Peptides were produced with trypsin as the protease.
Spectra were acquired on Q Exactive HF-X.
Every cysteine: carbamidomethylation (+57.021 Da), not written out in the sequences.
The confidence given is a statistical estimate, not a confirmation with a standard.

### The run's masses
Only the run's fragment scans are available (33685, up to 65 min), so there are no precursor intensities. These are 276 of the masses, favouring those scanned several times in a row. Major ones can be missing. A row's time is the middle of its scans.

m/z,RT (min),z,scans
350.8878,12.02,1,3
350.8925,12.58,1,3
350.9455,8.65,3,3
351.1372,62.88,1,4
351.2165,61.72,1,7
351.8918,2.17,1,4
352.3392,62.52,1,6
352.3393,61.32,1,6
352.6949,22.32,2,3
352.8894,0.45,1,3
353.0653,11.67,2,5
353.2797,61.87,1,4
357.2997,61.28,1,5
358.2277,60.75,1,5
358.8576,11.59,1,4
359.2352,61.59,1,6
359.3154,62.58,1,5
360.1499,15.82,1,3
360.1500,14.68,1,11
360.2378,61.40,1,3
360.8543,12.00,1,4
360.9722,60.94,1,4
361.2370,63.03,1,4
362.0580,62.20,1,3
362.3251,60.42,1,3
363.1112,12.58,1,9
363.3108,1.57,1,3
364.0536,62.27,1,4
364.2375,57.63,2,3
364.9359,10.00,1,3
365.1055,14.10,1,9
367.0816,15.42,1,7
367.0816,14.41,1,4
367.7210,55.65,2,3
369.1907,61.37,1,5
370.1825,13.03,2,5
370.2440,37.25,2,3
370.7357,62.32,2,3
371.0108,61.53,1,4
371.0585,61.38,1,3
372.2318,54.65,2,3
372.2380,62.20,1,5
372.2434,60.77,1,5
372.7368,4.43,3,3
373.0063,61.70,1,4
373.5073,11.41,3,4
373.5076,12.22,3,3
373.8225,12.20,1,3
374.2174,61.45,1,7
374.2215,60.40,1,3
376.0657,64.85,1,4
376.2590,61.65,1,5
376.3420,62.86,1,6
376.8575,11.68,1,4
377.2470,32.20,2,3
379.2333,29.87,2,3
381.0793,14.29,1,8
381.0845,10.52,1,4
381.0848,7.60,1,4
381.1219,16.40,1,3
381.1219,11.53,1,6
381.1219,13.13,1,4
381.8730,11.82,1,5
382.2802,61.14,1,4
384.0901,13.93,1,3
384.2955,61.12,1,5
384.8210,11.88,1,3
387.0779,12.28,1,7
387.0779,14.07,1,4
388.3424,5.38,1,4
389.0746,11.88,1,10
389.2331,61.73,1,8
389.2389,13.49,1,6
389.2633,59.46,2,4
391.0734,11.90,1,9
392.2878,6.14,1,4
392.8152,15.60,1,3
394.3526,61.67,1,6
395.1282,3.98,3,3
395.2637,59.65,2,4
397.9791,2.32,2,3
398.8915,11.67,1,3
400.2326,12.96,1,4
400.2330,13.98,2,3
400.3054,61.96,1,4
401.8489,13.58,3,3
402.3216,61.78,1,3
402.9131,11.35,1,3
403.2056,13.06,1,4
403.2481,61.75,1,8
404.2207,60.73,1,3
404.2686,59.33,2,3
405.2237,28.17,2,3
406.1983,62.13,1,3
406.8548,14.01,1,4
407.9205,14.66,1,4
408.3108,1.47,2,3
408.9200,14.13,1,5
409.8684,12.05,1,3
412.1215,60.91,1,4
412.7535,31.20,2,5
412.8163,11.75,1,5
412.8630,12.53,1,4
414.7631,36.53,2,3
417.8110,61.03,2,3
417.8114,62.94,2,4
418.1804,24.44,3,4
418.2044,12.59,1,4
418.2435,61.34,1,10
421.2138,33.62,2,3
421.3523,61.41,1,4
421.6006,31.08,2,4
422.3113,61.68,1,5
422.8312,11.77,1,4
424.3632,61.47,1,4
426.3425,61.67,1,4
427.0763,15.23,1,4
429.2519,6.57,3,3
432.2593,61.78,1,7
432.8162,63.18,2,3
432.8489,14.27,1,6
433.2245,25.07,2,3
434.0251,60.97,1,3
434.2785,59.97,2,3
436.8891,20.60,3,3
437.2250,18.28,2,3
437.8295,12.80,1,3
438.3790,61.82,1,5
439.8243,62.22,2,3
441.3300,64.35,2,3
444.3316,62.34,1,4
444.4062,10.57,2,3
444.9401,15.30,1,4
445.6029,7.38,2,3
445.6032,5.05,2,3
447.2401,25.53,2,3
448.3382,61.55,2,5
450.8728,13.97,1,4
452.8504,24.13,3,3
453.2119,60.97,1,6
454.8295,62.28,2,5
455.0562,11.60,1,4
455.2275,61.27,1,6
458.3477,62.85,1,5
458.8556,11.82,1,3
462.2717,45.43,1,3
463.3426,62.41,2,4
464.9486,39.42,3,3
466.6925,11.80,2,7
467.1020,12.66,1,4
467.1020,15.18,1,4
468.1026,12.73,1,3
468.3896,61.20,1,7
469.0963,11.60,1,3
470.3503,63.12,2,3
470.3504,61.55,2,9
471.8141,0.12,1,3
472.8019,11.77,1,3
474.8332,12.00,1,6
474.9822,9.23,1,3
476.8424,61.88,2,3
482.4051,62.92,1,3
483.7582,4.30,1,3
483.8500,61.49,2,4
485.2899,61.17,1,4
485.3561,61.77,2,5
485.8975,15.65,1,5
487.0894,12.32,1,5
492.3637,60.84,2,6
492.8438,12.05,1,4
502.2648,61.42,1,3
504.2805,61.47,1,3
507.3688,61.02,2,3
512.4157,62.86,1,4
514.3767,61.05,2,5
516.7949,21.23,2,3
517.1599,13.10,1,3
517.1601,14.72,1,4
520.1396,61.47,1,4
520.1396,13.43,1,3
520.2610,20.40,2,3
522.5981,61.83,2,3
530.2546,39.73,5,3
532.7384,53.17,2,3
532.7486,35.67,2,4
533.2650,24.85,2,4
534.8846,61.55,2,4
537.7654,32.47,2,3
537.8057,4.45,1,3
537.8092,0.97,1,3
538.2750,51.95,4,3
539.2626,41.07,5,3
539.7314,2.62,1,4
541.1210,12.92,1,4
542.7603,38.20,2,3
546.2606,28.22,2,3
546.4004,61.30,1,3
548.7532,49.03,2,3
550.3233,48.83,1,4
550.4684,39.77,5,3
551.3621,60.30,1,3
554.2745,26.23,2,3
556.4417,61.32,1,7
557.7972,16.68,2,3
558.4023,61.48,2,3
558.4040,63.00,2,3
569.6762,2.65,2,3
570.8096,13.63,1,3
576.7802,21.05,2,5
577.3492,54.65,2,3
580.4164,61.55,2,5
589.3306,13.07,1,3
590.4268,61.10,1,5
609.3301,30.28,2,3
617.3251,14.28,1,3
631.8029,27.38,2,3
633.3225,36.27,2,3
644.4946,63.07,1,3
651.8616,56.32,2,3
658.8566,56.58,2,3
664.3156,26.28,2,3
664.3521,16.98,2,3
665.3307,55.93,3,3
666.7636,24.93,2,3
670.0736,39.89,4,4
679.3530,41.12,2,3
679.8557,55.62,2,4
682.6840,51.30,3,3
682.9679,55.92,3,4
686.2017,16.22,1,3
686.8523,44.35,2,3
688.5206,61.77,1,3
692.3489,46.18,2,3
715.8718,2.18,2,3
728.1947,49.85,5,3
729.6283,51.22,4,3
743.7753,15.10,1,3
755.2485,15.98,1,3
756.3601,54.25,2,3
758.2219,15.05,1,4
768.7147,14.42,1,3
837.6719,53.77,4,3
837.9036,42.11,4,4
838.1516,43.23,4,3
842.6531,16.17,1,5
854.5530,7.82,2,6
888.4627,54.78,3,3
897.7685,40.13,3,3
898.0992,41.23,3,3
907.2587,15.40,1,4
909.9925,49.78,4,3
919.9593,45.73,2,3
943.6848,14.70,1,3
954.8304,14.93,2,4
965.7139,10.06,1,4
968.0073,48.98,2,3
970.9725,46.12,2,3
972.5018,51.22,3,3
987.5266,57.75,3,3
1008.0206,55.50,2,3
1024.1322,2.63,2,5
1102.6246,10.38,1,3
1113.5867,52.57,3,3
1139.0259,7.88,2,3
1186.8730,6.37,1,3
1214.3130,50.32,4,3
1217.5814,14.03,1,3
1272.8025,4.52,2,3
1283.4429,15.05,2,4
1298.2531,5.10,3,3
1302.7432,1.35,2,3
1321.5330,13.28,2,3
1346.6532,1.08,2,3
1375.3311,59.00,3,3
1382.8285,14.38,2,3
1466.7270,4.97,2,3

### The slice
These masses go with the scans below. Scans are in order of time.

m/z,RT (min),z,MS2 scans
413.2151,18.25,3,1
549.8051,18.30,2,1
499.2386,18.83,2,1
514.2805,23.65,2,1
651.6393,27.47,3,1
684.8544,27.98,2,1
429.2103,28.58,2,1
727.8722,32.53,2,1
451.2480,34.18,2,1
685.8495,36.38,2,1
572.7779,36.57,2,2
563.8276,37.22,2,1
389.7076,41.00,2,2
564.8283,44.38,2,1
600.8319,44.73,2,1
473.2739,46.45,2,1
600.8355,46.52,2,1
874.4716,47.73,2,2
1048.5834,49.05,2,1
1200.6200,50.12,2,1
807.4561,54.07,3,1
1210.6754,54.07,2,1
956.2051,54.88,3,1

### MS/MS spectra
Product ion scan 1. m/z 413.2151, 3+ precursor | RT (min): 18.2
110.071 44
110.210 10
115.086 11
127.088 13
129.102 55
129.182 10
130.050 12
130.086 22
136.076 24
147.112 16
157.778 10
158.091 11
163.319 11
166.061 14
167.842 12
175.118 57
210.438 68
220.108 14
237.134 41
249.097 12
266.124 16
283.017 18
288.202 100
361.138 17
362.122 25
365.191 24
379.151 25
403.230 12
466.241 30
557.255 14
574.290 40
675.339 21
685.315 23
Ions assigned: y(1) +R (175.118) | y(2) +L (288.202) | y(3) +D (403.230) | y(5) +GN (574.290) | y(6) +T (675.339) | b(2) +VH (237.134) | b(3) +Q (365.191) | b(4) +T (466.241) | y(1)-NH3 (158.091) | int HQ (266.124) | imm(H) (110.071)
Call: VHQTPTGNDLR, 0.99

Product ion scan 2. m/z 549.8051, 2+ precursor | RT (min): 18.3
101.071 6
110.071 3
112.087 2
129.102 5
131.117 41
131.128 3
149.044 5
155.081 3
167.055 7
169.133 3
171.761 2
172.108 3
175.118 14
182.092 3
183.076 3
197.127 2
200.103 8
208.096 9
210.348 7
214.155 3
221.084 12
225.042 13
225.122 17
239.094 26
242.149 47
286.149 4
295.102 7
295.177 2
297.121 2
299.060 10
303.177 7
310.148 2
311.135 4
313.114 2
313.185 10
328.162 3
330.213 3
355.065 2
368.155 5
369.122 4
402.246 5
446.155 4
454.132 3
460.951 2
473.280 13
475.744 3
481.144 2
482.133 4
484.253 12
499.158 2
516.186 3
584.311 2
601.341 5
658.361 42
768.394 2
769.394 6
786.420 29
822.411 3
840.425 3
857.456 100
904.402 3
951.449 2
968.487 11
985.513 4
Ions assigned: y(1) +R (175.118) | y(2) +Q (303.177) | y(3) +V (402.246) | y(4) +A (473.280) | y(5) +Q (601.341) | y(6) +G (658.361) | y(7) +Q (786.420) | y(8) +A (857.456) | y(9) +Q (985.513) | b(2) +LQ (242.149) | b(3) +A (313.185) | y(2)-NH3 (286.149) | y(5)-NH3 (584.311) | y(7)-NH3 (769.394) | y(8)-NH3 (840.425) | y(9)-NH3 (968.487) | b(2)-NH3 (225.122) | b(3)-H2O (295.177) | a(2) (214.155) | int QA-CO (172.108) | int QA (200.103) | int QAQ (328.162) | imm(Q) (101.071) | imm(R-NH3) (112.087)
Call: LQAQGQAVQR, 0.99

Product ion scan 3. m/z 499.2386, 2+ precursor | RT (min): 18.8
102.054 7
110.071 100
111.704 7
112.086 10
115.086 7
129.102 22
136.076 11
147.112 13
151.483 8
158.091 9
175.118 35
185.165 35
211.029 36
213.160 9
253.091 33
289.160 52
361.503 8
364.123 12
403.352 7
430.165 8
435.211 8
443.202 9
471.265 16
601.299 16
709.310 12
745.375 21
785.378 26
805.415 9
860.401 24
Ions assigned: y(1) +R (175.118) | y(2) +N (289.160) | y(6) (745.375) | y(7) +D (860.401) | b(2) +HD (253.091) | b(6) (709.310) | y(1)-NH3 (158.091) | b(3)-H2O (364.123) | int VL-CO (185.165) | int VL (213.160) | imm(E) (102.054) | imm(H) (110.071) | imm(R-NH3) (112.086)
Call: HDEVLDNR, 0.95

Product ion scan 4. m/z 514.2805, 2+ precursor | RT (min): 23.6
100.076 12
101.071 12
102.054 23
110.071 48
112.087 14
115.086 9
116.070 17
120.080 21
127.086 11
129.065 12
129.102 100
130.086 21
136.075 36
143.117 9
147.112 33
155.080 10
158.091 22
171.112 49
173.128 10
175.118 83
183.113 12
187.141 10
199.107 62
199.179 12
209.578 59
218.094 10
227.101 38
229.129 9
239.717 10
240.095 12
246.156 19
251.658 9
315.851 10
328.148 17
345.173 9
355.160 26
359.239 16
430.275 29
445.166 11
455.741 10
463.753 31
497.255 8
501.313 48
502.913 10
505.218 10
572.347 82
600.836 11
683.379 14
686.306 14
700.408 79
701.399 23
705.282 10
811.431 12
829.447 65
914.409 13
Ions assigned: y(1) +R (175.118) | y(2) +A (246.156) | y(3) +I (359.239) | y(4) +A (430.275) | y(5) +A (501.313) | y(6) +A (572.347) | y(7) +Q (700.408) | y(8) +E (829.447) | y(9) 2+ +P (463.753) | b(2) +TP (199.107) | b(3) +E (328.148) | y(1)-NH3 (158.091) | y(2)-NH3 (229.129) | y(7)-NH3 (683.379) | y(8)-H2O (811.431) | a(2) (171.112) | int PE (227.101) | int PEQ (355.160) | imm(Q) (101.071) | imm(E) (102.054) | imm(R-NH3) (112.087)
Call: TPEQAAAIAR, 0.99

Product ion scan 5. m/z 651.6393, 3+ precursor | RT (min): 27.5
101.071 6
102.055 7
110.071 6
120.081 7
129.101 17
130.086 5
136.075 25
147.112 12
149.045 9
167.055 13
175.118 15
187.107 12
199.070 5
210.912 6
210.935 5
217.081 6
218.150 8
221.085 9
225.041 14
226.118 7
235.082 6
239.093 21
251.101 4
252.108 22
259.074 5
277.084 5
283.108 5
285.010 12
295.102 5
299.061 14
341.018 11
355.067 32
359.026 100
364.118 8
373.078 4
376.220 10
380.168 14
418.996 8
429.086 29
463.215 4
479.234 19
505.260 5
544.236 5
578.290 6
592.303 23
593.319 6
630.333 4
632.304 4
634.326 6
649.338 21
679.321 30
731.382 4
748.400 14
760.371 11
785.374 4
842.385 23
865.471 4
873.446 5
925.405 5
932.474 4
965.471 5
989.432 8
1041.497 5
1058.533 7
Ions assigned: y(1) +K (147.112) | y(2) +A (218.150) | y(4) +SA (376.220) | y(5) +E (505.260) | y(6) +S (592.303) | y(7) +S (679.321) | y(8) +Y (842.385) | y(9) +M[+15.9949] (989.432) | b(2) +NH (252.108) | b(3) +Q (380.168) | b(4) +V (479.234) | b(6) +IG (649.338) | b(7) +V (748.400) | y(1)-H2O (129.101) | y(1)-NH3 (130.086) | b(2)-NH3 (235.082) | b(6)-NH3 (632.304) | b(7)-NH3 (731.382) | int SEM[+15.9949] (364.118) | imm(Q) (101.071) | imm(E) (102.055) | imm(H) (110.071) | imm(Y) (136.075)
Call: NHQVIGVSEM[+15.9949]YSSESAAK, 0.99

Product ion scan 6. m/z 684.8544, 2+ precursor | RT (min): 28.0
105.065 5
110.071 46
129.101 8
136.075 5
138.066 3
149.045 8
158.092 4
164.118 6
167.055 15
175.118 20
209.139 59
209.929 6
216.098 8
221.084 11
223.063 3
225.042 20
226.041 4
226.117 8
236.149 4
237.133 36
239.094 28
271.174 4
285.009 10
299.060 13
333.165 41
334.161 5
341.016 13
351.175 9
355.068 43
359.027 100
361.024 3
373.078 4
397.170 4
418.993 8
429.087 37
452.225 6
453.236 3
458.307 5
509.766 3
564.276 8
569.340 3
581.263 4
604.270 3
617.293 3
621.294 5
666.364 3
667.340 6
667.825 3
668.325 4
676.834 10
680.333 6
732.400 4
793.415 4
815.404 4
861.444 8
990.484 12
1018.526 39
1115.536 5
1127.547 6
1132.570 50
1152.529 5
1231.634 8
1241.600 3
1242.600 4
Ions assigned: y(1) +R (175.118) | y(3) +NY (452.225) | y(4) +E (581.263) | y(5) +V (680.333) | y(6) +I (793.415) | y(8) +PQ (1018.526) | y(8) 2+ (509.766) | y(9) +N (1132.570) | y(10) +V (1231.634) | b(2) +HV (237.133) | b(3) +N (351.175) | y(1)-NH3 (158.092) | y(9)-NH3 (1115.536) | b(3)-H2O (333.165) | a(2) (209.139) | int PQ (226.117) | imm(H) (110.071) | imm(Y) (136.075)
Call: HVNPQIVENYR, 0.99

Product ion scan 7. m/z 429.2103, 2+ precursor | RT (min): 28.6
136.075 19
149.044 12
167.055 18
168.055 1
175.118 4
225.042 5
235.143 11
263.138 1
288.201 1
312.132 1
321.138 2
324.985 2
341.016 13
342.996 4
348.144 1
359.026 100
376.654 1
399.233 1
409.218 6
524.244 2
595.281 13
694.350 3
Ions assigned: y(1) +R (175.118) | y(3) +SF (409.218) | y(4) +D (524.244) | y(5) +A (595.281) | y(6) +V (694.350) | b(2) +YV (263.138) | a(2) (235.143) | imm(Y) (136.075)
Call: YVADSFR, 0.99

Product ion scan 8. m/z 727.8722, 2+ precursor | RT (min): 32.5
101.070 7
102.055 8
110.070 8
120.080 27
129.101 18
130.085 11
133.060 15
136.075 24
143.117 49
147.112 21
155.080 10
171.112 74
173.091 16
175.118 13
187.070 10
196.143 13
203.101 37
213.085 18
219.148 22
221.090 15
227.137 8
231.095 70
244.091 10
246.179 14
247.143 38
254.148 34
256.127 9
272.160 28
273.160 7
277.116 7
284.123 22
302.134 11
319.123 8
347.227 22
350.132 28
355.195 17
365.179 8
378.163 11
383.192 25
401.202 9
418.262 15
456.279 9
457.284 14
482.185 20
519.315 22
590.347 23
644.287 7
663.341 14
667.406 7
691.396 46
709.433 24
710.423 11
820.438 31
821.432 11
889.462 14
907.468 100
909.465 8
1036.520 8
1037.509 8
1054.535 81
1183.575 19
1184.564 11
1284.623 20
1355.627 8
Ions assigned: y(1) +K (147.112) | y(2) +V (246.179) | y(3) +T (347.227) | y(4) +A (418.262) | y(5) +T (519.315) | y(6) +A (590.347) | y(7) +T (691.396) | y(8) +E (820.438) | y(9) +S (907.468) | y(10) +F (1054.535) | y(11) +E (1183.575) | y(12) +T (1284.623) | b(2) +VA (171.112) | b(3) +T (272.160) | b(4) +E (401.202) | y(1)-H2O (129.101) | y(1)-NH3 (130.085) | y(9)-H2O (889.462) | y(10)-H2O (1036.520) | y(10)-NH3 (1037.509) | b(3)-H2O (254.148) | b(4)-H2O (383.192) | a(2) (143.117) | int AT-H2O (155.080) | int AT (173.091) | int TE-CO (203.101) | int TE-H2O (213.085) | int TE (231.095) | int EF (277.116) | int ATE-H2O (284.123) | int ATE (302.134) | int TEF (378.163) | imm(E) (102.055) | imm(F) (120.080)
Call: VATEFSETATATVK, 0.99

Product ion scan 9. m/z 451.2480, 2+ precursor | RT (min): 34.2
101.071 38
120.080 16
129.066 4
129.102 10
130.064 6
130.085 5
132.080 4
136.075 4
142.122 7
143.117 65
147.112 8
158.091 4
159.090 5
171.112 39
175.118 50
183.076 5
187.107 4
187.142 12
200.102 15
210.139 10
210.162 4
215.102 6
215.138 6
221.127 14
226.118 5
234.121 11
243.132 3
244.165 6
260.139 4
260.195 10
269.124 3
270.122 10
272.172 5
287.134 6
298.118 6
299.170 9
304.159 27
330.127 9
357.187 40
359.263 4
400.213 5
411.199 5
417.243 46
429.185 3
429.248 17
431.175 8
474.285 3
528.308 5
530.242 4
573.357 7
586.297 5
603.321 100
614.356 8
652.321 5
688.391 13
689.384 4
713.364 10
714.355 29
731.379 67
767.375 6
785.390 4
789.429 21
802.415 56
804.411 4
Ions assigned: y(1) +R (175.118) | y(2) +E (304.159) | y(3) +L (417.243) | y(4) +W (603.321) | y(5) +Q (731.379) | y(6) +A (802.415) | b(2) +VA (171.112) | b(3) +Q (299.170) | y(1)-NH3 (158.091) | y(2)-NH3 (287.134) | y(3)-NH3 (400.213) | y(4)-NH3 (586.297) | y(5)-H2O (713.364) | y(5)-NH3 (714.355) | y(5)-H2O 2+ (357.187) | y(6)-NH3 (785.390) | a(2) (143.117) | int AQ (200.102) | int LE-CO (215.138) | int LE (243.132) | imm(Q) (101.071) | imm(W) (159.090)
Call: VAQWLER, 0.99

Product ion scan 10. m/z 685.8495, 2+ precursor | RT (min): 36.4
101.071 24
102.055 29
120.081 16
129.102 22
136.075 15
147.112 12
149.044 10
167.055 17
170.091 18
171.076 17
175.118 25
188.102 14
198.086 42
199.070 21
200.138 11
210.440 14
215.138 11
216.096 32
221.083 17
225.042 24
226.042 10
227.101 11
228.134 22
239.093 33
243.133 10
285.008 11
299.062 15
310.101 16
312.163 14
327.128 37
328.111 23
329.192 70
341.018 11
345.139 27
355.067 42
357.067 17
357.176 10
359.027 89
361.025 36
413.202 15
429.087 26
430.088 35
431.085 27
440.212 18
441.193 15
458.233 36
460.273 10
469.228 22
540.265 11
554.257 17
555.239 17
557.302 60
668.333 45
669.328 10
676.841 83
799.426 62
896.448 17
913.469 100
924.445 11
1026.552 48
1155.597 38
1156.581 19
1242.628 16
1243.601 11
Ions assigned: y(1) +R (175.118) | y(3) +GP (329.192) | y(5) +VE (557.302) | y(7) +IE (799.426) | y(9) +LN (1026.552) | y(10) +E (1155.597) | y(11) +S (1242.628) | b(2) +QS (216.096) | b(3) +E (345.139) | y(3)-NH3 (312.163) | b(2)-H2O (198.086) | b(2)-NH3 (199.070) | b(3)-H2O (327.128) | b(3)-NH3 (328.111) | b(4)-H2O (440.212) | b(4)-NH3 (441.193) | b(5)-H2O (554.257) | b(5)-NH3 (555.239) | a(1) (101.071) | a(2) (188.102) | precursor-H2O 2+ (676.841) | int LN-CO (200.138) | int EL-CO (215.138) | int LN (228.134) | int EL (243.133) | int ELN (357.176) | imm(E) (102.055)
Call: QSELNIEVEGPR, 0.99

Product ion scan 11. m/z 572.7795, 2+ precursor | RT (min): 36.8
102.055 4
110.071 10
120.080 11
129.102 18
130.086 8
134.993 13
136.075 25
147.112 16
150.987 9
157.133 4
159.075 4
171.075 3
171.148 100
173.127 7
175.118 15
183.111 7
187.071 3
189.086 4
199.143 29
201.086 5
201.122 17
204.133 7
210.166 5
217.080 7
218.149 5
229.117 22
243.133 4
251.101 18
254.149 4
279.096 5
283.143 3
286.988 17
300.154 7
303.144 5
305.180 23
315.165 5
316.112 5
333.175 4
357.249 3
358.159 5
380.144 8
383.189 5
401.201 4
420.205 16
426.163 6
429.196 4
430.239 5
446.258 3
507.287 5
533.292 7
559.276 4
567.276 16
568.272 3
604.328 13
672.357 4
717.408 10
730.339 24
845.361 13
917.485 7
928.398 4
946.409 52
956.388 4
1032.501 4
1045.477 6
Ions assigned: y(1) +K (147.112) | y(2) +A (218.149) | y(3) +S (305.180) | y(4) +D (420.205) | y(5) +F (567.276) | y(6) +Y (730.339) | y(7) +D (845.361) | y(8) +T (946.409) | y(9) +V (1045.477) | b(2) +VV (199.143) | y(1)-H2O (129.102) | y(1)-NH3 (130.086) | y(2)-NH3 (201.122) | y(8)-H2O (928.398) | a(2) (171.148) | int SA (159.075) | int TD-CO (189.086) | int TD (217.080) | int DY-CO (251.101) | int DY (279.096) | int TDY (380.144) | int DYF (426.163) | imm(F) (120.080) | imm(Y) (136.075)
Call: VVTDYFDSAK, 0.99
Probably mixed in: LDAEIASIEGK (2+, m/z 573.31): y(2) (204.133) | b(2) (229.117) | b(3) (300.154) | y(3) (333.175) | b(4) (429.196) | y(4) (446.258) | y(5) (533.292) | y(6) (604.328) | y(7) (717.408) | y(9) (917.485)

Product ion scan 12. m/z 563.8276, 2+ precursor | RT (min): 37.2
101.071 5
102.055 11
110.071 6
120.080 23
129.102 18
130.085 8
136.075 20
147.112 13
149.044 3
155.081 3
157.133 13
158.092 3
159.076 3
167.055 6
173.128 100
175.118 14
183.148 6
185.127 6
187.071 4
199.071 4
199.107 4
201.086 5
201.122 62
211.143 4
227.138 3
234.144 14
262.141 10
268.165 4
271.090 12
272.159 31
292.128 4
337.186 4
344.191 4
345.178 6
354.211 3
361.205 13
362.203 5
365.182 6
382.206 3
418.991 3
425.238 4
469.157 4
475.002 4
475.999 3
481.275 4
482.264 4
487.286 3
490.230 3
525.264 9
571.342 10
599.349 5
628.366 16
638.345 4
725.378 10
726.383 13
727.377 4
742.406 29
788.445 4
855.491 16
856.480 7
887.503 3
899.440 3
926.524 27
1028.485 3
Ions assigned: y(1) +K (147.112) | y(2) +D (262.141) | y(3) +V (361.205) | y(5) +PI (571.342) | y(6) +G (628.366) | y(7) +N (742.406) | y(8) +L (855.491) | y(9) +A (926.524) | b(2) +SL (201.122) | b(3) +A (272.159) | y(1)-H2O (129.102) | y(1)-NH3 (130.085) | y(7)-NH3 (725.378) | b(5)-H2O (481.275) | a(2) (173.128) | int GP (155.081) | int LA-CO (157.133) | int PI-CO (183.148) | int LA (185.127) | int PI (211.143) | int GPI (268.165) | int LNGP (382.206) | int PIVD (425.238)
Call: SLALNGPIVDK, 0.99

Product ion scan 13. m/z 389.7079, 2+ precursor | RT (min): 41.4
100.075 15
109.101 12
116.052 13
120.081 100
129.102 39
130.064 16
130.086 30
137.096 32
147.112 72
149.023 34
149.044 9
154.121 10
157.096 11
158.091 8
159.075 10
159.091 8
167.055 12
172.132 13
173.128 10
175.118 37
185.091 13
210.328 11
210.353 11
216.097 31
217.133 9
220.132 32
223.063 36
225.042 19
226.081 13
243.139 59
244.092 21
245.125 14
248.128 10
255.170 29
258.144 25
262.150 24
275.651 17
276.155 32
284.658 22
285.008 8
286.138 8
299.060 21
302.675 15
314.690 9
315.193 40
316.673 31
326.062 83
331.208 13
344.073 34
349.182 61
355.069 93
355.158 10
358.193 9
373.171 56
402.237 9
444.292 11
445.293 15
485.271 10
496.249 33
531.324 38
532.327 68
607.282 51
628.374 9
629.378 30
Ions assigned: no assignments
Call: unknown

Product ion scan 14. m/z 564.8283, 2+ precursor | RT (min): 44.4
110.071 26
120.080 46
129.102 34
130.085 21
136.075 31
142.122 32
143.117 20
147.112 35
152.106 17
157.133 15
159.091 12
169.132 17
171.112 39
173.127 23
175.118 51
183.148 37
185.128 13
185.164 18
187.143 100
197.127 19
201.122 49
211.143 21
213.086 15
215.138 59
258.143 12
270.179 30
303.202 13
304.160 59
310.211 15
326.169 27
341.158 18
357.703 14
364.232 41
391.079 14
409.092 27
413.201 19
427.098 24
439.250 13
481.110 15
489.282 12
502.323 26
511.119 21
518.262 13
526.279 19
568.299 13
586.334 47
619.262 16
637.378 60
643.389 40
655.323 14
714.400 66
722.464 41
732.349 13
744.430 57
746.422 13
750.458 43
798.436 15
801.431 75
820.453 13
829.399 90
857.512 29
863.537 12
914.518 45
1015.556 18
Ions assigned: y(1) +K (147.112) | y(4) +LLE (502.323) | y(6) +PD (714.400) | y(6) 2+ (357.703) | y(7) +S (801.431) | y(8) +I (914.518) | y(9) +T (1015.556) | b(2) +LT (215.138) | y(1)-H2O (129.102) | y(1)-NH3 (130.085) | y(2)-H2O (258.143) | b(2)-H2O (197.127) | b(3)-H2O (310.211) | a(2) (187.143) | int PDL (326.169) | int ISPD (413.201) | int PDLL (439.250)
Call: LTISPDLLEK, 0.99
Probably mixed in: GRPIVNLLPLEADER (3+, m/z 564.66): y(1) (175.118) | y(2) (304.160) | y(5) (619.262) | b(6) (637.378) | y(6) (732.349) | b(7) (750.458) | y(7) (829.399) | b(8) (863.537)

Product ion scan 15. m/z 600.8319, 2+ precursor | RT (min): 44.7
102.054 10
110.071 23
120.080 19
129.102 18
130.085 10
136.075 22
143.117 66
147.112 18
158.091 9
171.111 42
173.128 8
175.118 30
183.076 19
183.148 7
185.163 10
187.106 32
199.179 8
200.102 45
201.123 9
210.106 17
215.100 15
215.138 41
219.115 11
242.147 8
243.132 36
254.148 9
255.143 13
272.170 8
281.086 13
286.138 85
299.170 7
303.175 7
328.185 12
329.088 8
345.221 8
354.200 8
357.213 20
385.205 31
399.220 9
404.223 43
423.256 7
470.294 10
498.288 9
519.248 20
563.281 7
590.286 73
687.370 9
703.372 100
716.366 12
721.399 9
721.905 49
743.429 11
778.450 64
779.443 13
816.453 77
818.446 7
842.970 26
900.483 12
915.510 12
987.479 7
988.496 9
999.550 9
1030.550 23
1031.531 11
Ions assigned: y(1) +R (175.118) | y(3) +AG (303.175) | y(4) +T (404.223) | y(5) +D (519.248) | y(6) +A (590.286) | y(7) +L (703.372) | y(8) +L (816.453) | y(9) +V (915.510) | y(10) +D (1030.550) | b(2) +GI (171.111) | b(3) +D (286.138) | b(4) +V (385.205) | b(5) +L (498.288) | y(1)-NH3 (158.091) | a(2) (143.117) | a(4) (357.213) | a(5) (470.294) | int DV-CO (187.106) | int DV (215.100) | int IDV (328.185)
Call: GIDVLLADTAGR, 0.50; alternatively GIDVLIADTAGR, 0.50
Leucine and isoleucine cannot be told apart here.

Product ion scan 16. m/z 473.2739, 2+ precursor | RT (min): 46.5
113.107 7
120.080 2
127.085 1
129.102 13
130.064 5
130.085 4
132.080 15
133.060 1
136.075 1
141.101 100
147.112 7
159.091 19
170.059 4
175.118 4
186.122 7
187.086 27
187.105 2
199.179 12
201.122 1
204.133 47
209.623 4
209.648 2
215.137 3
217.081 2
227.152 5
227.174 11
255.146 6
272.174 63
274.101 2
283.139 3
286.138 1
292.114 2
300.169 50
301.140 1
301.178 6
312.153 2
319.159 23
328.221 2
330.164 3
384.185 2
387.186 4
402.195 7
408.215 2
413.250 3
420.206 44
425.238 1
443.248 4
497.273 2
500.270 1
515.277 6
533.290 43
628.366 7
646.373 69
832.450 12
Ions assigned: y(1) +K (147.112) | y(2) +G (204.133) | y(3) +D (319.159) | y(4) +T (420.206) | y(5) +L (533.290) | y(6) +I (646.373) | y(7) +W (832.450) | b(2) +LW (300.169) | b(3) +I (413.250) | y(1)-H2O (129.102) | y(1)-NH3 (130.085) | y(2)-H2O (186.122) | y(2)-NH3 (187.105) | y(4)-H2O (402.195) | y(5)-H2O (515.277) | y(6)-H2O (628.366) | y(7)-NH3 2+ (408.215) | a(2) (272.174) | int IL-CO (199.179) | int LT (215.137) | int TD (217.081) | int IL (227.174) | int TDG (274.101) | int LTD-H2O (312.153) | int ILT (328.221) | int LTD (330.164) | int LTDG (387.186) | int ILTD (443.248) | imm(W) (159.091)
Call: LWILTDGK, 0.99

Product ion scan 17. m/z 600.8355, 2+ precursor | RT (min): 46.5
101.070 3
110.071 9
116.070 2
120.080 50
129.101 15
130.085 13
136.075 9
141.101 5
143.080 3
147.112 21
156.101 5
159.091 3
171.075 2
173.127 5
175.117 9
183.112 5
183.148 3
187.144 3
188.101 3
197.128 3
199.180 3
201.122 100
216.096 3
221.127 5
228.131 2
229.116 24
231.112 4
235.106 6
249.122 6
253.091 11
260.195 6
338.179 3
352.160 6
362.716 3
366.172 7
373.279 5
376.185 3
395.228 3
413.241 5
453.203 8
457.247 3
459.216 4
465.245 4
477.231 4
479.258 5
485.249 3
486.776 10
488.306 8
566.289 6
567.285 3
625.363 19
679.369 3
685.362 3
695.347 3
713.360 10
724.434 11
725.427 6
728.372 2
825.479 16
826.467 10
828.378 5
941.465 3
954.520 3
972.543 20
Ions assigned: y(1) +K (147.112) | y(2) +L (260.195) | y(3) +I (373.279) | y(4) +D (488.306) | y(5) +H (625.363) | y(6) +V (724.434) | y(6) 2+ (362.716) | y(7) +T (825.479) | y(7) 2+ (413.241) | y(8) +F (972.543) | y(8) 2+ (486.776) | b(2) +DI (229.116) | b(3) +F (376.185) | b(4) +T (477.231) | b(6) +VH (713.360) | b(7) +D (828.378) | b(8) +I (941.465) | y(1)-H2O (129.101) | y(1)-NH3 (130.085) | b(4)-H2O (459.216) | b(6)-H2O (695.347) | a(2) (201.122) | a(6) (685.362) | int FT-CO (221.127) | int FT-H2O (231.112) | int FT (249.122) | int HD (253.091) | int TVH (338.179) | int VHD (352.160) | int HDI (366.172) | int TVHD (453.203) | int VHDI (465.245) | int HDIL (479.258) | int FTVH (485.249) | imm(H) (110.071) | imm(F) (120.080)
Call: DIFTVHDILK, 0.99

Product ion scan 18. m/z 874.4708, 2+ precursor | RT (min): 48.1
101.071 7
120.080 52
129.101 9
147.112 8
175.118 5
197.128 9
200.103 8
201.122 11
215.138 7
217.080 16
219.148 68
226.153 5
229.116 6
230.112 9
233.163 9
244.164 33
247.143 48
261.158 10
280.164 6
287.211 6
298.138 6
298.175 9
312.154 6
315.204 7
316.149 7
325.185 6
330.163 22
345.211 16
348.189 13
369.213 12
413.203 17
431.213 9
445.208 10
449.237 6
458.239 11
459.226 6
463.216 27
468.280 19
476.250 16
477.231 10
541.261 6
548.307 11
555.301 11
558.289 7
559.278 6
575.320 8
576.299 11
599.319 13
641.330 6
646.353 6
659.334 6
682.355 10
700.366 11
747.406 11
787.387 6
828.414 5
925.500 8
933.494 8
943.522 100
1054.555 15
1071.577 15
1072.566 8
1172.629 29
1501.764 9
Ions assigned: y(1) +K (147.112) | y(2) +P (244.164) | y(3) +T (345.211) | y(4) +M (476.250) | y(5) +V (575.320) | y(6) +A (646.353) | y(7) +T (747.406) | y(9) +PV (943.522) | y(10) +Q (1071.577) | y(11) +T (1172.629) | b(2) +FV (247.143) | b(3) +T (348.189) | b(4) +D (463.216) | b(5) +L (576.299) | y(1)-H2O (129.101) | y(2)-H2O (226.153) | y(4)-H2O (458.239) | y(4)-NH3 (459.226) | y(10)-NH3 (1054.555) | b(4)-H2O (445.208) | b(5)-H2O (558.289) | b(6)-H2O (659.334) | b(7)-H2O (787.387) | a(2) (219.148) | a(5) (548.307) | int PV (197.128) | int VT (201.122) | int LT (215.138) | int TD (217.080) | int DL (229.116) | int TQ (230.112) | int PVT-H2O (280.164) | int VTD-H2O (298.138) | int PVT (298.175) | int TDL-H2O (312.154) | int VTD (316.149) | int QPV (325.185) | int TDL (330.163) | int PVTA (369.213) | int TDLT (431.213) | int PVTAV (468.280) | int PVTAVM (599.319) | imm(Q) (101.071) | imm(F) (120.080)
Call: FVTDLTQPVTAVMTPK, 0.99

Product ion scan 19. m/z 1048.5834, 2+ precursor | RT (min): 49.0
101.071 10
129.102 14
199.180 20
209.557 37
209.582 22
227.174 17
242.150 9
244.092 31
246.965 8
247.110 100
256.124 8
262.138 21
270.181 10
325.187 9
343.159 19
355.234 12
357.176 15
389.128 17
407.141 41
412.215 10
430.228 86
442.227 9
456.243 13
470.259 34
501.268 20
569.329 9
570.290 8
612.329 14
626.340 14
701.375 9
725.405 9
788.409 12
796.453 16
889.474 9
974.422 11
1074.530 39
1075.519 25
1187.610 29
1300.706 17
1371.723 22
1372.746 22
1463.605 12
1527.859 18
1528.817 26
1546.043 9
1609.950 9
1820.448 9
Ions assigned: y(2) +DK (262.138) | y(4) +PA (430.228) | y(5) +A (501.268) | y(7) +SL (701.375) | y(8) +S (788.409) | y(9) +T (889.474) | y(11) +GQ (1074.530) | y(12) +I (1187.610) | y(13) +I (1300.706) | y(14) +A (1371.723) | y(16) +GV (1527.859) | b(2) +II (227.174) | b(3) +Q (355.234) | b(4) +D (470.259) | b(5) +V (569.329) | b(6) +G (626.340) | b(7) +V (725.405) | b(8) +A (796.453) | y(1)-H2O (129.102) | y(4)-H2O (412.215) | a(2) (199.180) | int IQ (242.150) | int QD (244.092) | int QDV (343.159) | int IQD (357.176) | int IQDV (456.243) | imm(Q) (101.071)
Call: IIQDVGVAIIGQTSSLAPADK, 0.99

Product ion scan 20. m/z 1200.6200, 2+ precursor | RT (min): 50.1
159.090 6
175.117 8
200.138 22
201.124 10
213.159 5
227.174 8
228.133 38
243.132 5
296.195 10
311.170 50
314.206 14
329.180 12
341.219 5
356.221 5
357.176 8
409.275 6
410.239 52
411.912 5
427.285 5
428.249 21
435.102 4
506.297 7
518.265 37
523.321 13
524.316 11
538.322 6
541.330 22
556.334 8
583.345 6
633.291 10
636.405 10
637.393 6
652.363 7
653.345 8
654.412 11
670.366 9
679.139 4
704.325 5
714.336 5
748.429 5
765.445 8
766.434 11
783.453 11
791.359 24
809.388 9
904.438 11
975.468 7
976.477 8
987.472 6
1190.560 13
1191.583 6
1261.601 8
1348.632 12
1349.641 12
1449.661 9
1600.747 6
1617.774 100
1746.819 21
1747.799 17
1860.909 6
Ions assigned: y(1) +R (175.117) | y(4) +SQQ (518.265) | y(5) +D (633.291) | y(6) +A (704.325) | y(7) +S (791.359) | y(8) +L (904.438) | y(9) +A (975.468) | y(11) +SQ (1190.560) | y(12) +A (1261.601) | y(13) +S (1348.632) | y(14) +T (1449.661) | y(16) +PA (1617.774) | y(16) 2+ (809.388) | y(17) +E (1746.819) | b(2) +NI (228.133) | b(3) +T (329.180) | b(4) +V (428.249) | b(5) +L (541.330) | b(6) +L (654.412) | b(7) +E (783.453) | y(16)-NH3 (1600.747) | b(3)-H2O (311.170) | b(4)-H2O (410.239) | b(5)-H2O (523.321) | b(6)-H2O (636.405) | b(6)-NH3 (637.393) | b(7)-H2O (765.445) | b(7)-NH3 (766.434) | a(2) (200.138) | int TV (201.124) | int VL (213.159) | int LL (227.174) | int LE (243.132) | int ITV-H2O (296.195) | int ITV (314.206) | int PATS (357.176) | int ITVL (427.285) | y(9) M+1 (976.477) | y(13) M+1 (1349.641)
Call: NITVLLEPATSASQALSADSQQR, 0.99

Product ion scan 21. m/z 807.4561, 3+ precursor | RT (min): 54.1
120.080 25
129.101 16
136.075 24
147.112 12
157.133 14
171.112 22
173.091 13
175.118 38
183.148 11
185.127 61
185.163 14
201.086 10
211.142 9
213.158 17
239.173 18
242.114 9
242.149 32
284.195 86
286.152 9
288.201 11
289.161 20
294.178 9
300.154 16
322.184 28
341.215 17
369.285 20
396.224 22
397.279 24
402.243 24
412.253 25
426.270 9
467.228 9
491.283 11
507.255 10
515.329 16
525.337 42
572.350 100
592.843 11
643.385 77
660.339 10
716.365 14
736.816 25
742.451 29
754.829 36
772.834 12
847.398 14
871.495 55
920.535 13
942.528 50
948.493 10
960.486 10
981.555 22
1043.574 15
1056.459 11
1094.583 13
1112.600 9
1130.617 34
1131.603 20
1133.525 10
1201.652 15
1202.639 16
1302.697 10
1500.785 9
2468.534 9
Ions assigned: y(1) +R (175.118) | y(2) +N (289.161) | y(3) +L (402.243) | y(4) +L (515.329) | y(5) +G (572.350) | y(6) +A (643.385) | y(7) +V (742.451) | y(8) +E (871.495) | y(9) +A (942.528) | y(10) +T (1043.574) | y(11) +S (1130.617) | y(12) +A (1201.652) | y(13) +T (1302.697) | y(15) +PT (1500.785) | b(2) +LA (185.127) | b(3) +V (284.195) | b(4) +I (397.279) | b(5) +Q (525.337) | y(11)-H2O (1112.600) | a(2) (157.133) | a(4) (369.285) | int AV (171.112) | int TA (173.091) | int PL-CO (183.148) | int VI-CO (185.163) | int AE (201.086) | int PL (211.142) | int VI (213.158) | int IQ (242.149) | int PTT (300.154) | int VIQ (341.215) | int PLAN (396.224) | int AVIQ (412.253)
Call: LAVIQPLANPTTASTAEVAGLLNR, 0.99

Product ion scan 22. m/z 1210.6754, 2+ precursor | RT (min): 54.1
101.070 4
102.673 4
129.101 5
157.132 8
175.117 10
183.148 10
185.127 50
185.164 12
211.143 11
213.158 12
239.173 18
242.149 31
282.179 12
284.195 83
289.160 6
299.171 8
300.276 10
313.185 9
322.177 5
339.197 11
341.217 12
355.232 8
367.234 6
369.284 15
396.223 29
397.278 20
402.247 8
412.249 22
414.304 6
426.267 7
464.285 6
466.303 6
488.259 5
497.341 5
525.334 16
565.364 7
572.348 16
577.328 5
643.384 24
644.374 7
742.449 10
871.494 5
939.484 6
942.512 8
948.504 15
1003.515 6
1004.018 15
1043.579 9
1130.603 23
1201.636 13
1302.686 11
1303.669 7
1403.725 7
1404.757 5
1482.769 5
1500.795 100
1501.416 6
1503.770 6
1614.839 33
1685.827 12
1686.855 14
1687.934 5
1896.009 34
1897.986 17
The same neutral mass as scan 21, in a different charge state and at about the same time. Recurring here: that scan's y(6), y(7), y(8), y(10), y(11), y(12), y(13) and y(15).
Ions assigned: y(1) +R (175.117) | y(2) +N (289.160) | y(3) +L (402.247) | y(5) +GL (572.348) | y(6) +A (643.384) | y(7) +V (742.449) | y(8) +E (871.494) | y(10) +TA (1043.579) | y(11) +S (1130.603) | y(12) +A (1201.636) | y(13) +T (1302.686) | y(14) +T (1403.725) | y(15) +P (1500.795) | y(16) +N (1614.839) | y(19) +PLA (1896.009) | y(19) 2+ (948.504) | b(2) +LA (185.127) | b(3) +V (284.195) | b(4) +I (397.278) | b(5) +Q (525.334) | y(15)-H2O (1482.769) | y(20)-H2O 2+ (1003.515) | y(20)-NH3 2+ (1004.018) | a(2) (157.132) | a(4) (369.284) | a(5) (497.341) | int PL-CO (183.148) | int VI-CO (185.164) | int PL (211.143) | int VI (213.158) | int IQ (242.149) | int PLA (282.179) | int LAN (299.171) | int VIQ (341.217) | int AGLL (355.232) | int PLAN (396.223) | imm(Q) (101.070)
Call: LAVIQPLANPTTASTAEVAGLLNR, 0.99

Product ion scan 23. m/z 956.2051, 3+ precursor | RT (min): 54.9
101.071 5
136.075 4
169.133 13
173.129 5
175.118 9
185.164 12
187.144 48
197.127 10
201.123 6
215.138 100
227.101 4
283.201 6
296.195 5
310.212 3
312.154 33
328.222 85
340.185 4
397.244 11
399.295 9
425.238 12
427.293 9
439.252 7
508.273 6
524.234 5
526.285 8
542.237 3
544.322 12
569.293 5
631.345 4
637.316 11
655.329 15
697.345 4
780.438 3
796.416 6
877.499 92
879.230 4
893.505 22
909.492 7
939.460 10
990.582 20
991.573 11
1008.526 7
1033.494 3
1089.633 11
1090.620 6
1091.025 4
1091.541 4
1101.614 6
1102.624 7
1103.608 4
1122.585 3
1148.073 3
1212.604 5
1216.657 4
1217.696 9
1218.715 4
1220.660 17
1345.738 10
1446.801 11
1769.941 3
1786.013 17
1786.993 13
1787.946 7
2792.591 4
Ions assigned: y(1) +R (175.118) | y(5) (544.322) | y(7) +HV (780.438) | y(8) +P (877.499) | y(8) 2+ (439.252) | y(9) +I (990.582) | y(10) +V (1089.633) | y(11) +Q (1217.696) | y(13) +TQ (1446.801) | y(16) +PEL (1786.013) | y(16) 2+ (893.505) | y(20) 2+ (1122.585) | y(22) 2+ +PV (1220.660) | b(2) +TI (215.138) | b(3) +L (328.222) | b(4) +V (427.293) | b(2)-H2O (197.127) | b(3)-H2O (310.212) | b(20)-H2O 2+ (1103.608) | a(2) (187.144) | a(4) (399.295) | int EP (227.101) | int VPV (296.195) | int PVD (312.154) | int PEL (340.185) | int PVDI (425.238) | int PVDIT (526.285) | int PELTQ (569.293) | int PVDITE (655.329) | int PELTQQ (697.345) | imm(Q) (101.071)
Call: TILVPVDITEPELTQQVIPHVNALAR, 0.99

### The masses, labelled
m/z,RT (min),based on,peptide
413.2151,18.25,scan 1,VHQTPTGNDLR
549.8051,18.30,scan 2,LQAQGQAVQR
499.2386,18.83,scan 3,HDEVLDNR
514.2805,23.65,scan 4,TPEQAAAIAR
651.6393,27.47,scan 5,NHQVIGVSEM[+15.9949]YSSESAAK
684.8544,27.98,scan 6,HVNPQIVENYR
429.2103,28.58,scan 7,YVADSFR
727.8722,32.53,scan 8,VATEFSETATATVK
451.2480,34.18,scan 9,VAQWLER
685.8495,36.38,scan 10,QSELNIEVEGPR
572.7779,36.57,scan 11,VVTDYFDSAK
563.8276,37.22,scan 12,SLALNGPIVDK
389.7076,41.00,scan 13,unknown
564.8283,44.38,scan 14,LTISPDLLEK
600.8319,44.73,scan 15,GIDVLLADTAGR (I or L uncertain)
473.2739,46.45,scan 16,LWILTDGK
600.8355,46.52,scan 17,DIFTVHDILK
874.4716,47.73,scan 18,FVTDLTQPVTAVMTPK
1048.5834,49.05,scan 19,IIQDVGVAIIGQTSSLAPADK
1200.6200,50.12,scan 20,NITVLLEPATSASQALSADSQQR
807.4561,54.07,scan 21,LAVIQPLANPTTASTAEVAGLLNR
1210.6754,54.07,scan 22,LAVIQPLANPTTASTAEVAGLLNR
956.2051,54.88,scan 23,TILVPVDITEPELTQQVIPHVNALAR